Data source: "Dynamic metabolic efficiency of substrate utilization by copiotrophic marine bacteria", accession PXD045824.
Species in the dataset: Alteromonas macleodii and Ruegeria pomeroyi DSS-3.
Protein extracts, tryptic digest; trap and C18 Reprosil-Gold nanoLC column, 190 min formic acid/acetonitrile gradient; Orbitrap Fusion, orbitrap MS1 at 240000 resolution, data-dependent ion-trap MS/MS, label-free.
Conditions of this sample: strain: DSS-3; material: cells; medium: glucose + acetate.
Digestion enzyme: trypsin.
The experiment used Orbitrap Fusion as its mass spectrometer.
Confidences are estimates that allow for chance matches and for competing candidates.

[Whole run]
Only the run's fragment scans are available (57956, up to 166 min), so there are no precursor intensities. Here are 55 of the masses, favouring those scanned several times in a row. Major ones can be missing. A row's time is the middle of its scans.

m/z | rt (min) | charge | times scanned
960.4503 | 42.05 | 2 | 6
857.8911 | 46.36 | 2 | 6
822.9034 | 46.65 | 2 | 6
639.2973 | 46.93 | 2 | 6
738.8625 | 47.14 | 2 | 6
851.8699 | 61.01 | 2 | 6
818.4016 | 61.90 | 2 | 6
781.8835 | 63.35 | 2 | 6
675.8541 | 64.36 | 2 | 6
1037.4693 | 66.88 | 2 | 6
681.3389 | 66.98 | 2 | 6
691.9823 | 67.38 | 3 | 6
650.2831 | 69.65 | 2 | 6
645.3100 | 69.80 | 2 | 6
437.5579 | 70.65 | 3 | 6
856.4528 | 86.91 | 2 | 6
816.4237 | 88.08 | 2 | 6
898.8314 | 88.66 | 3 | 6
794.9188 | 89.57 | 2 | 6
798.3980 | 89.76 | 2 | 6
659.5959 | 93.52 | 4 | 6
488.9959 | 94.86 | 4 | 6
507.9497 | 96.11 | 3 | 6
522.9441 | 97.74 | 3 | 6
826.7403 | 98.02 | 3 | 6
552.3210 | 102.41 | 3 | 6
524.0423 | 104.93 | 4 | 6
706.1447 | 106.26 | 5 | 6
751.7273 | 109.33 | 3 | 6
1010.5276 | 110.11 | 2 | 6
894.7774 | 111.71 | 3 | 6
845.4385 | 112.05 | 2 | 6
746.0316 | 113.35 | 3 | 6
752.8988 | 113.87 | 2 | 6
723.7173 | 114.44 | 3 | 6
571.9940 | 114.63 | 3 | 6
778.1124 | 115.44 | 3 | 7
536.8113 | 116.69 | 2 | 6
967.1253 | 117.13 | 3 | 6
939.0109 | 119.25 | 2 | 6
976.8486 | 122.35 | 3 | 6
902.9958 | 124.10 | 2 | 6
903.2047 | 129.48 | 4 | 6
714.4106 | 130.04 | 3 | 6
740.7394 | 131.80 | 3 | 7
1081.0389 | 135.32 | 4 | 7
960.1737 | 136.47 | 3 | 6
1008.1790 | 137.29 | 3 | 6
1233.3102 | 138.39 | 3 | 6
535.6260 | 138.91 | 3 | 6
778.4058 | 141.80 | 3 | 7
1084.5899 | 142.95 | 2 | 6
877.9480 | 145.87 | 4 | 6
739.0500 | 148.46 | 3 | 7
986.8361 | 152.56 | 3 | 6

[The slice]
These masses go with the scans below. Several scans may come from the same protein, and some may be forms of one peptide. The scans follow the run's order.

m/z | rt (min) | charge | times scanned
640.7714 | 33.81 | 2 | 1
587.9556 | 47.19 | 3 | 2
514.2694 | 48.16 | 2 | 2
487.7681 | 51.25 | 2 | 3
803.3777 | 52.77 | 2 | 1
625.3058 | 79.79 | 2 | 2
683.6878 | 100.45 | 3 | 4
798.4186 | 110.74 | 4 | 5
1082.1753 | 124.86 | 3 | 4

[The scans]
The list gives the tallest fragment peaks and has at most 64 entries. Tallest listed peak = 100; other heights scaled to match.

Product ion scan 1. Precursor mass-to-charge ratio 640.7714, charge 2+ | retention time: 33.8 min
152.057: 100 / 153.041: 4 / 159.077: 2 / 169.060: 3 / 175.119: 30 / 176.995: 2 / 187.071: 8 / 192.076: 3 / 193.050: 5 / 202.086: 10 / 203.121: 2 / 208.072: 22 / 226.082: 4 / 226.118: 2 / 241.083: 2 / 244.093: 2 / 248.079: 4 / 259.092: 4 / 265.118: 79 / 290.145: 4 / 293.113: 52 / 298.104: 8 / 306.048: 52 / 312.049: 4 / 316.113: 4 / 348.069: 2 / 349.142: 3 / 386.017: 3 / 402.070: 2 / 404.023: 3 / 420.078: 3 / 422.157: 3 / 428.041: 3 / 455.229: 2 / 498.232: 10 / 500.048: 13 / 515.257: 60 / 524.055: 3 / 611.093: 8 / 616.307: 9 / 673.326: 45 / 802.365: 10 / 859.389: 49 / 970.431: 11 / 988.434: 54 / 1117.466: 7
Leading candidate: YEEGEGTPQDR [99%]
Source protein: Beta-ketoacyl-[acyl-carrier-protein] synthase III (fabH, Q5LQJ5)
Annotation: 265.118 [a2] | 515.257 [y4] | 988.434 [y9] | 293.113 [b2] | 859.389 [y8] | 673.326 [y6] | 175.119 [y1] | 970.431 [y9-H2O] | 802.365 [y7] | 498.232 [y4-NH3] | 616.307 [y5] | 298.104 [EEG-H2O internal] | 187.071 [EG internal] | 1117.466 [y10] | 316.113 [EEG internal] | 259.092 [EE internal] | 290.145 [y2] | 422.157 [b3] | 169.060 [EG-H2O internal] | 226.118 [PQ internal] | 244.093 [QD internal] | 241.083 [EE-H2O internal] | 159.077 [GT internal]

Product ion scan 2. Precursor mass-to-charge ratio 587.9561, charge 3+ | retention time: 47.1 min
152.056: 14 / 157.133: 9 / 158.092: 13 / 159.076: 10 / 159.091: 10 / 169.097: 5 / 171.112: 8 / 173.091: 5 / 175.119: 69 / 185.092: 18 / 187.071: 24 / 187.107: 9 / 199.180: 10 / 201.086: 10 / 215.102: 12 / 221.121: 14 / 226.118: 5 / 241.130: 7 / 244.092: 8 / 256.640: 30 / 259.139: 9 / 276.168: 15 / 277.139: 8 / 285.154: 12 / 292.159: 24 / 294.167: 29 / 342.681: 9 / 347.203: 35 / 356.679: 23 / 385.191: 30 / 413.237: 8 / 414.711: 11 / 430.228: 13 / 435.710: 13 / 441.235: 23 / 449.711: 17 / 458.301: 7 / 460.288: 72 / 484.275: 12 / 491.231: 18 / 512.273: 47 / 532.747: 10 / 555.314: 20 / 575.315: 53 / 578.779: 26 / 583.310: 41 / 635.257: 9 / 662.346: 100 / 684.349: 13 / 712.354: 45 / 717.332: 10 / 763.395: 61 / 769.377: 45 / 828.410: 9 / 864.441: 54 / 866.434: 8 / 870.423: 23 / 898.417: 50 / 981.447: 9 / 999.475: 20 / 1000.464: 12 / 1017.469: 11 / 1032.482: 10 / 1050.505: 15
Leading candidate: RHFAAEGETTSDLATR [99%]
Source protein: Beta-ketoacyl-[acyl-carrier-protein] synthase III (fabH, Q5LQJ5)
Annotation: 662.346 [y6] | 460.288 [y4] | 175.119 [y1] | 763.395 [y7] | 864.441 [y8] | 575.315 [y5] | 898.417 [b8] | 512.273 [b4] | 769.377 [b7] | 712.354 [b6] | 583.310 [b5] | 347.203 [y3] | 256.640 [b4++] | 385.191 [b7++] | 294.167 [b2] | 187.071 [EG internal] | 292.159 [b5++] | 870.423 [a8] | 441.235 [b3] | 356.679 [b6++] | 555.314 [a5] | 999.475 [b9] | 491.231 [b9-H2O++] | 449.711 [b8++] | 276.168 [y2] | 1050.505 [y10] | 221.121 [b3++] | 158.092 [y1-NH3] | 484.275 [a4] | 159.076 [EG-CO internal] | 201.086 [AE internal] | 981.447 [b9-H2O] | 259.139 [y2-NH3] | 413.237 [a3] | 277.139 [b2-NH3] | 173.091 [AT internal]

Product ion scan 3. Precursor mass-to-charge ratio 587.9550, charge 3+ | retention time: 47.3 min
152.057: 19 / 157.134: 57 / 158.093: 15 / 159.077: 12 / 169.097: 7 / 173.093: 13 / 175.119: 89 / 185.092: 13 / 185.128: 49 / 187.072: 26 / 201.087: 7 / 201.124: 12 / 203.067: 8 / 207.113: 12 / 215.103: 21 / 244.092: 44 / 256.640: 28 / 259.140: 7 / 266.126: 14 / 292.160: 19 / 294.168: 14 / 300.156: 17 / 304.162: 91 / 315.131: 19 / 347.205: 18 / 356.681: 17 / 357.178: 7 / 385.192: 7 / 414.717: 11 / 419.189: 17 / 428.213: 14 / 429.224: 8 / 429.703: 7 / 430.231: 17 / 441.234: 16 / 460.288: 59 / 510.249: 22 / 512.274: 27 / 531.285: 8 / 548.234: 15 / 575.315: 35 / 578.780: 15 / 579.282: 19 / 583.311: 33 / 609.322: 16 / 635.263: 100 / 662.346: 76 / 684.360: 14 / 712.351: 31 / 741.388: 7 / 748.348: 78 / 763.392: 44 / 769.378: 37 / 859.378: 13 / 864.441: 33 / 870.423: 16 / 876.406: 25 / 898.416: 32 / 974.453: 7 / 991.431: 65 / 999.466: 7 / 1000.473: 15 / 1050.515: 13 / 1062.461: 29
Same precursor as scan 2 and at about the same time. The peaks in common include scan 2's y1, y3, y4, y5, y6, y7, y8 and y10.
Leading candidate: RHFAAEGETTSDLATR [99%]
Source protein: Beta-ketoacyl-[acyl-carrier-protein] synthase III (fabH, Q5LQJ5)
Annotation: 175.119 [y1] | 662.346 [y6] | 460.288 [y4] | 763.392 [y7] | 769.378 [b7] | 575.315 [y5] | 864.441 [y8] | 583.311 [b5] | 898.416 [b8] | 712.351 [b6] | 256.640 [b4++] | 512.274 [b4] | 187.072 [EG internal] | 292.160 [b5++] | 347.205 [y3] | 356.681 [b6++] | 441.234 [b3] | 870.423 [a8] | 158.093 [y1-NH3] | 684.360 [a6] | 294.168 [b2] | 1050.515 [y10] | 173.093 [AT internal] | 159.077 [EG-CO internal] | 203.067 [SD internal] | 385.192 [b7++] | 999.466 [b9] | 201.087 [AE internal] | 259.140 [y2-NH3]
Likely also present: LADQLSEDER (2+), giving 185.128 [b2] | 300.156 [b3] | 304.162 [y2] | 419.189 [y3] | 428.213 [b4] | 548.234 [y4] | 635.263 [y5] | 748.348 [y6] | 876.406 [y7] | 991.431 [y8]

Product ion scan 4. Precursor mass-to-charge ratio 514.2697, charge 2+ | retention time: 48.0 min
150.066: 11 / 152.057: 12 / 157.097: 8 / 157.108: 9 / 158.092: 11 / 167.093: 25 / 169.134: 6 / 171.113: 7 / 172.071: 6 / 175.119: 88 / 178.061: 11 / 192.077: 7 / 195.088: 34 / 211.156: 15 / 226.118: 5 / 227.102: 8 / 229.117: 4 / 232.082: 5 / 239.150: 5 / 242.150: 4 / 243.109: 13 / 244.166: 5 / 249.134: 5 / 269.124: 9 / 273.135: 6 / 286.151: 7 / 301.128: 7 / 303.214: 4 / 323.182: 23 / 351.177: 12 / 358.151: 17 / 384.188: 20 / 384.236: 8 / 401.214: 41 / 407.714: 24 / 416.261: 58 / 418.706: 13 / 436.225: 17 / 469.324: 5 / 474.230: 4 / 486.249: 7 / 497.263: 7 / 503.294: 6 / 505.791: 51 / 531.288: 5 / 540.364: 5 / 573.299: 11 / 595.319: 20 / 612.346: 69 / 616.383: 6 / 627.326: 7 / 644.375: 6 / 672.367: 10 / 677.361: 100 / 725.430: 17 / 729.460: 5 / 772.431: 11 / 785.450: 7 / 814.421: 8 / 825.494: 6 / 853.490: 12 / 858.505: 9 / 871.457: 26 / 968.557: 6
Leading candidate: GVGHYLPER [99%]
Source protein: Beta-ketoacyl-[acyl-carrier-protein] synthase III (fabH, Q5LQJ5)
Annotation: 677.361 [y5] | 175.119 [y1] | 401.214 [y3] | 407.714 [y6++] | 323.182 [a4] | 384.188 [y3-NH3] | 436.225 [y7++] | 358.151 [GHY internal] | 351.177 [b4] | 158.092 [y1-NH3] | 157.108 [y1-H2O] | 157.097 [b2] | 814.421 [y6] | 286.151 [y2-H2O] | 627.326 [b6]
Likely also present: RVQIDLQR (2+), giving 384.236 [b3] | 416.261 [y3] | 531.288 [y4] | 612.346 [b5] | 644.375 [y5] | 725.430 [b6] | 772.431 [y6] | 853.490 [b7]

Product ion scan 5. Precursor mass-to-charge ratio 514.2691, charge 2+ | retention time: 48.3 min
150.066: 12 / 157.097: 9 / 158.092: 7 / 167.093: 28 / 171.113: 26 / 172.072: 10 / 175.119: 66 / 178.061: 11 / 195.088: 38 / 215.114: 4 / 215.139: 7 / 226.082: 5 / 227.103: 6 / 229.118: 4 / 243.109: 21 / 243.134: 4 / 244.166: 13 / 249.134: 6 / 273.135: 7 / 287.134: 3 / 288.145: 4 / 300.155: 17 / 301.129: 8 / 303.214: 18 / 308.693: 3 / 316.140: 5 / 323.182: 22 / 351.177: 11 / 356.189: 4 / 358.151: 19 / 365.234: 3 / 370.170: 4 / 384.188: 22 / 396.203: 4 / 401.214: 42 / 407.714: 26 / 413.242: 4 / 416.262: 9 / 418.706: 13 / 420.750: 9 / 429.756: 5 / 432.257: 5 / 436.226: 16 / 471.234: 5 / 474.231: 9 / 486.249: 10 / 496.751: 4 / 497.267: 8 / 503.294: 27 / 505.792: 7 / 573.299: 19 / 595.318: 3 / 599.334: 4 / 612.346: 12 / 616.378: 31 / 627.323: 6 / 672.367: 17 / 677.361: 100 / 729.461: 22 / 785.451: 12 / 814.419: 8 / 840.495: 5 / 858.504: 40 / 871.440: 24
Same precursor as scan 4 and at about the same time. The peaks in common include scan 4's b4, b6, y1, y3, y5, y6, y6++ and y7++.
Leading candidate: GVGHYLPER [99%]
Source protein: Beta-ketoacyl-[acyl-carrier-protein] synthase III (fabH, Q5LQJ5)
Annotation: 677.361 [y5] | 175.119 [y1] | 401.214 [y3] | 407.714 [y6++] | 871.440 [y7] | 323.182 [a4] | 384.188 [y3-NH3] | 358.151 [GHY internal] | 436.226 [y7++] | 351.177 [b4] | 157.097 [b2] | 497.267 [y4-NH3] | 814.419 [y6] | 158.092 [y1-NH3] | 627.323 [b6] | 471.234 [GHYL internal] | 599.334 [a6] | 287.134 [y2-NH3]
Likely also present: AVELLAEKR (2+), giving 171.113 [b2] | 300.155 [b3] | 303.214 [y2] | 413.242 [b4] | 432.257 [y3] | 503.294 [y4] | 616.378 [y5] | 729.461 [y6] | 858.504 [y7]

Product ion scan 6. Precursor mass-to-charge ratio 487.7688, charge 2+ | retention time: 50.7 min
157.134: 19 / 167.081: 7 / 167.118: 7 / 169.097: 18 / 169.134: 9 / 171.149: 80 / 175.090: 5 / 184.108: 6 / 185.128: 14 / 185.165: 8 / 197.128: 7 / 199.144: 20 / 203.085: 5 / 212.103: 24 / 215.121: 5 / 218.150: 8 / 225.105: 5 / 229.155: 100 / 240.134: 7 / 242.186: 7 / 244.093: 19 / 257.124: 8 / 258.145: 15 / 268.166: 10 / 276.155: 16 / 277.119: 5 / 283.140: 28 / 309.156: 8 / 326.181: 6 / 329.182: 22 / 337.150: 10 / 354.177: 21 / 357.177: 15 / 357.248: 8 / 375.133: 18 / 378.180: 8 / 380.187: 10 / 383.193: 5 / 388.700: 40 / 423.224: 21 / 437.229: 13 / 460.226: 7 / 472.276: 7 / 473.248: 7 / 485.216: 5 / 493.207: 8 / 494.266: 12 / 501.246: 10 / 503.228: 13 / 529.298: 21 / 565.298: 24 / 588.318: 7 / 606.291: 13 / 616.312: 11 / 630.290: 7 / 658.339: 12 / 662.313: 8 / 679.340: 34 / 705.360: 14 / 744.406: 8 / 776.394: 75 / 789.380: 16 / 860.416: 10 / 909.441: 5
Leading candidate: VVPNAAFEK [99%]
Source protein: Beta-ketoacyl-[acyl-carrier-protein] synthase III (fabH, Q5LQJ5)
Annotation: 171.149 [a2] | 776.394 [y7] | 388.700 [y7++] | 679.340 [y6] | 283.140 [PNA internal] | 565.298 [y5] | 354.177 [PNAA internal] | 423.224 [y3] | 199.144 [b2] | 276.155 [y2] | 258.145 [y2-H2O] | 494.266 [y4] | 380.187 [y7-NH3++] | 501.246 [PNAAF internal] | 257.124 [NAA internal] | 662.313 [y6-NH3] | 630.290 [PNAAFE internal]
Likely also present: KMAGDIKPL (2+), giving 229.155 [y2] | 357.248 [y3] | 503.228 [b5] | 616.312 [b6] | 744.406 [b7]

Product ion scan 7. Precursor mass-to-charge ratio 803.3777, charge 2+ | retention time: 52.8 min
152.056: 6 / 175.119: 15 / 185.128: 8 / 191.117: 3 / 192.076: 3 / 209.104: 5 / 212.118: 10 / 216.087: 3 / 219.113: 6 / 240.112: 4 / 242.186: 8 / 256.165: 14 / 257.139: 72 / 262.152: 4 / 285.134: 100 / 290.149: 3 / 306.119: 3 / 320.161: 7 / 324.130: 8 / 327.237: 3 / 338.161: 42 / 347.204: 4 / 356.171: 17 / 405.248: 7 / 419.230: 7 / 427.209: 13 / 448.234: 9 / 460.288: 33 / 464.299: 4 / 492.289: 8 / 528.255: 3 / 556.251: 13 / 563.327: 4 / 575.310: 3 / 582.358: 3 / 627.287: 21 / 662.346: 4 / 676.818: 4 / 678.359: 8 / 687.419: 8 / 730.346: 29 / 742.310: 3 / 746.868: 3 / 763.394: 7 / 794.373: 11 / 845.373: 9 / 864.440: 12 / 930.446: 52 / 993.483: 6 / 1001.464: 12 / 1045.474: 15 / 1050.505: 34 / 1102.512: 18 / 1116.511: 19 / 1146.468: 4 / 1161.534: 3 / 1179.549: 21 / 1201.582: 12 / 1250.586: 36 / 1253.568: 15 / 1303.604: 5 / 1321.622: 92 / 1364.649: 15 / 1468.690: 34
Against scan 3, this peptide measures about 156.10 Da lighter. Recurring here: scan 3's y1, y3, y4, y5, y6, y7, y8 and y10. Moved by the same mass: that scan's b3 to 285.134 (b2 here), b4 to 356.171 (b3 here), b5 to 427.209 (b4 here), b6 to 556.251 (b5 here), b8 to 742.310 (b7 here).
Leading candidate: HFAAEGETTSDLATR [99%]
Source protein: Beta-ketoacyl-[acyl-carrier-protein] synthase III (fabH, Q5LQJ5)
Annotation: 285.134 [b2] | 1321.622 [y13] | 257.139 [a2] | 338.161 [b3-H2O] | 1250.586 [y12] | 1050.505 [y10] | 1468.690 [y14] | 460.288 [y4] | 1179.549 [y11] | 356.171 [b3] | 175.119 [y1] | 427.209 [b4] | 556.251 [b5] | 864.440 [y8] | 794.373 [prec-H2O++] | 185.128 [LA internal] | 763.394 [y7] | 219.113 [FA internal] | 993.483 [y9] | 1303.604 [y13-H2O] | 1146.468 [b11] | 347.204 [y3] | 662.346 [y6] | 528.255 [a5] | 290.149 [FAA internal] | 1161.534 [y11-H2O] | 742.310 [b7] | 191.117 [FA-CO internal] | 575.310 [y5]

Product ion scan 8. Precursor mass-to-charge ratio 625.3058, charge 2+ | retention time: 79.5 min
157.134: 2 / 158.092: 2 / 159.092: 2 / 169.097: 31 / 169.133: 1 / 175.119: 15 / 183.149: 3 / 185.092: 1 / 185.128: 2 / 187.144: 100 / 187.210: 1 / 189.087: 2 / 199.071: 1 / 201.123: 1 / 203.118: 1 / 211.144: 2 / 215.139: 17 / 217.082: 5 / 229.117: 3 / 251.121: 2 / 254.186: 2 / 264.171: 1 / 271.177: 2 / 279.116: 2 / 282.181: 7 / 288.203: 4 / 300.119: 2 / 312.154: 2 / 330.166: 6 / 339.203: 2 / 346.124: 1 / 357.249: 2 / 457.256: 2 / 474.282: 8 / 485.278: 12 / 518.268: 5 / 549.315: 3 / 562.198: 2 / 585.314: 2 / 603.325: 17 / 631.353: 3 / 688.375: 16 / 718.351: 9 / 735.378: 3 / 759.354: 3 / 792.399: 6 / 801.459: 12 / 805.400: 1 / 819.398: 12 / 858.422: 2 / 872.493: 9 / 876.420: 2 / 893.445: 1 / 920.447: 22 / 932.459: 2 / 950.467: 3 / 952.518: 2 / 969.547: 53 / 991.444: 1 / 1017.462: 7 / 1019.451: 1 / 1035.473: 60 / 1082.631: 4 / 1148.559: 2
Leading candidate: TLDTTDEWIR [99%]
Source protein: Beta-ketoacyl-[acyl-carrier-protein] synthase III (fabH, Q5LQJ5)
Annotation: 187.144 [a2] | 1035.473 [y8] | 920.447 [y7] | 215.139 [b2] | 603.325 [y4] | 175.119 [y1] | 819.398 [y6] | 718.351 [y5] | 474.282 [y3] | 1017.462 [y8-H2O] | 330.166 [b3] | 217.082 [DT internal] | 288.203 [y2] | 229.117 [LD internal] | 457.256 [y3-NH3] | 271.177 [y2-NH3] | 189.087 [DT-CO internal] | 312.154 [b3-H2O] | 159.092 [Imm-W] | 158.092 [y1-NH3] | 1148.559 [y9] | 585.314 [y4-H2O] | 346.124 [TDE internal] | 201.123 [LD-CO internal] | 199.071 [DT-H2O internal]
Likely also present: APIPALGLSNAAR (2+), giving 169.097 [b2] | 282.181 [b3] | 518.268 [y5] | 631.353 [y6] | 688.375 [y7] | 801.459 [y8] | 872.493 [y9] | 969.547 [y10] | 1082.631 [y11]

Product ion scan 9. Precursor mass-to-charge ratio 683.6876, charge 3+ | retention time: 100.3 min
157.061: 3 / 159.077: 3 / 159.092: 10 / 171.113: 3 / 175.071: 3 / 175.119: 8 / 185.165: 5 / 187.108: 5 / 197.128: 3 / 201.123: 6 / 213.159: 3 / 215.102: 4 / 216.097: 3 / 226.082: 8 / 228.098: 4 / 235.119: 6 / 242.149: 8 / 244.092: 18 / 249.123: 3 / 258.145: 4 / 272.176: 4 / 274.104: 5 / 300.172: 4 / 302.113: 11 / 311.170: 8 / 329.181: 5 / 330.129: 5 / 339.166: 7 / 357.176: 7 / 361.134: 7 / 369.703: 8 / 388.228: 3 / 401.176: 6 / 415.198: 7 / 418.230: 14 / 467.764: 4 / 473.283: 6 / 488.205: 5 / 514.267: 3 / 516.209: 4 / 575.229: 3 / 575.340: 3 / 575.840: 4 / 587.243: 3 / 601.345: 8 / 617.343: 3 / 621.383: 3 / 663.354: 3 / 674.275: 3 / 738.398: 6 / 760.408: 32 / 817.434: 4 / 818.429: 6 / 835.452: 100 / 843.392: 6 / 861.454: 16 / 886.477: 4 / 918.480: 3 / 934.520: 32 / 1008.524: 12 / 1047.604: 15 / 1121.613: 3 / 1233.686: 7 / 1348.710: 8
Leading candidate: AGLSSADVDWIVPHQANIR [99%]
Source protein: Beta-ketoacyl-[acyl-carrier-protein] synthase III (fabH, Q5LQJ5)
Annotation: 835.452 [y7] | 934.520 [y8] | 1047.604 [y9] | 418.230 [y7++] | 302.113 [DW internal] | 159.092 [Imm-W] | 175.119 [y1] | 601.345 [y5] | 1348.710 [y11] | 311.170 [b4-H2O] | 242.149 [b3] | 369.703 [y6++] | 415.198 [DWI internal] | 361.134 [SSAD internal] | 1233.686 [y10] | 201.123 [LS internal] | 818.429 [y7-NH3] | 473.283 [y4] | 738.398 [y6] | 235.119 [PH internal] | 185.165 [IV-CO internal] | 329.181 [b4] | 274.104 [SAD internal] | 187.108 [DV-CO internal] | 330.129 [DVD internal] | 516.209 [DVDW internal] | 258.145 [GLS internal] | 300.172 [WI internal] | 272.176 [WI-CO internal] | 467.764 [y8++] | 215.102 [DV internal] | 197.128 [VP internal] | 514.267 [VDWI internal] | 157.061 [SS-H2O internal] | 171.113 [GL internal] | 617.343 [y10++] | 159.077 [SA internal] | 175.071 [SS internal] | 213.159 [IV internal]

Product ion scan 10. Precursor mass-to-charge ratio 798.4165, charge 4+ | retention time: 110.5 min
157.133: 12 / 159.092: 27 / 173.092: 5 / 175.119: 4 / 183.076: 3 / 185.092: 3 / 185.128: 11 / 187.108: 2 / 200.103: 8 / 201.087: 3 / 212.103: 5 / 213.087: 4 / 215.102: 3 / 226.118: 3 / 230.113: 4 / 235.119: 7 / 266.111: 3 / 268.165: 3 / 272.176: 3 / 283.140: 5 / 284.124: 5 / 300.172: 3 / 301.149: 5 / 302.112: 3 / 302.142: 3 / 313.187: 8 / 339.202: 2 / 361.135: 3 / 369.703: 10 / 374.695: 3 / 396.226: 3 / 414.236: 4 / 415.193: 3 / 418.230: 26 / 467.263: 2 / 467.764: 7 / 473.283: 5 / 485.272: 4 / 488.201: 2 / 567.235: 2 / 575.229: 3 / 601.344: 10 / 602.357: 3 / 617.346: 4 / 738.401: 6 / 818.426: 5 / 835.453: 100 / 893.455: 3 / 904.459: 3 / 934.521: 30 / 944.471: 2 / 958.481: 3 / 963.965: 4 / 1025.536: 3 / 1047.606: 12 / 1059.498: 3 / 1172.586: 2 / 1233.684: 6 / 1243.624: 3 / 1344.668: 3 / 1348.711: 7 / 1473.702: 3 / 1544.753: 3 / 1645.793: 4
Against scan 9, this peptide measures about 1141.60 Da heavier. Shared peaks include that scan's y7, y7++, y8, y8++, y9, y10, y10++ and y11.
Leading candidate: LAQTAETALDKAGLSSADVDWIVPHQANIR [90%]
Source protein: Beta-ketoacyl-[acyl-carrier-protein] synthase III (fabH, Q5LQJ5)
Annotation: 835.453 [y7] | 934.521 [y8] | 159.092 [Imm-W] | 418.230 [y7++] | 1047.606 [y9] | 157.133 [a2] | 185.128 [b2] | 601.344 [y5] | 369.703 [y6++] | 313.187 [b3] | 200.103 [AQ internal] | 235.119 [PH internal] | 1348.711 [y11] | 467.764 [y8++] | 1233.684 [y10] | 738.401 [y6] | 283.140 [AQT-H2O internal] | 473.283 [y4] | 173.092 [TA internal] | 212.103 [QT-H2O internal] | 301.149 [AQT internal] | 818.426 [y7-NH3] | 175.119 [y1] | 230.113 [QT internal] | 485.272 [b5] | 414.236 [b4] | 617.346 [y10++] | 183.076 [AE-H2O internal] | 201.087 [AE internal] | 300.172 [WI internal] | 361.135 [SSAD internal] | 302.112 [DW internal] | 272.176 [WI-CO internal] | 904.459 [y16++] | 396.226 [b4-H2O] | 215.102 [DV internal] | 467.263 [b5-H2O] | 187.108 [DV-CO internal]

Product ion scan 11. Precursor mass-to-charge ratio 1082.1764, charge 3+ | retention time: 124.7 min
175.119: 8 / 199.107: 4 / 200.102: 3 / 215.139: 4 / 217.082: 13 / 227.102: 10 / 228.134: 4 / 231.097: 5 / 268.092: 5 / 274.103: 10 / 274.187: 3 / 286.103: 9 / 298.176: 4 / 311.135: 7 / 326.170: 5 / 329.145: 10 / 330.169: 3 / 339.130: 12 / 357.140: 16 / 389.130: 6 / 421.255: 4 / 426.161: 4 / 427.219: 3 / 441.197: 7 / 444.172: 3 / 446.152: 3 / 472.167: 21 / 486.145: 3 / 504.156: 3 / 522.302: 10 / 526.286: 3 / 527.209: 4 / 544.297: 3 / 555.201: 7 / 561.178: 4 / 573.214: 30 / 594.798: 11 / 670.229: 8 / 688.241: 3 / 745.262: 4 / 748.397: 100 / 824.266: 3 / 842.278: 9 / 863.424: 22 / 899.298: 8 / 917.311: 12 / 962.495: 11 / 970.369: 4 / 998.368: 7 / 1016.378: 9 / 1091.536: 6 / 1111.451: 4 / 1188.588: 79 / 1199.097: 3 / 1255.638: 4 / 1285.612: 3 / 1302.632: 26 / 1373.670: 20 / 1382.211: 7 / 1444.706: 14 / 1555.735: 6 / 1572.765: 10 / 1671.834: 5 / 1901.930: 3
Leading candidate: none found

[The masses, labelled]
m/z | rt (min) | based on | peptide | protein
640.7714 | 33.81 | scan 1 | YEEGEGTPQDR | fabH
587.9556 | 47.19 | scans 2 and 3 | RHFAAEGETTSDLATR | fabH
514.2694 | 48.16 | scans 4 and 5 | GVGHYLPER | fabH
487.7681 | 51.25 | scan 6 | VVPNAAFEK | fabH
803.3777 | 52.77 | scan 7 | HFAAEGETTSDLATR | fabH
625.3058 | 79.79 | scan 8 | TLDTTDEWIR | fabH
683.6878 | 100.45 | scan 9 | AGLSSADVDWIVPHQANIR | fabH
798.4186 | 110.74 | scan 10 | LAQTAETALDKAGLSSADVDWIVPHQANIR | fabH
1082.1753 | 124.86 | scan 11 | no label | -

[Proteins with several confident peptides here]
- Scans 1, 2, 3, 4, 5, 6, 7, 8, 9 and 10: 8 peptides of Beta-ketoacyl-[acyl-carrier-protein] synthase III (fabH, Q5LQJ5). These scans cover residues 9-36, 44-59, 170-180 and 226-255 of its 323 residues.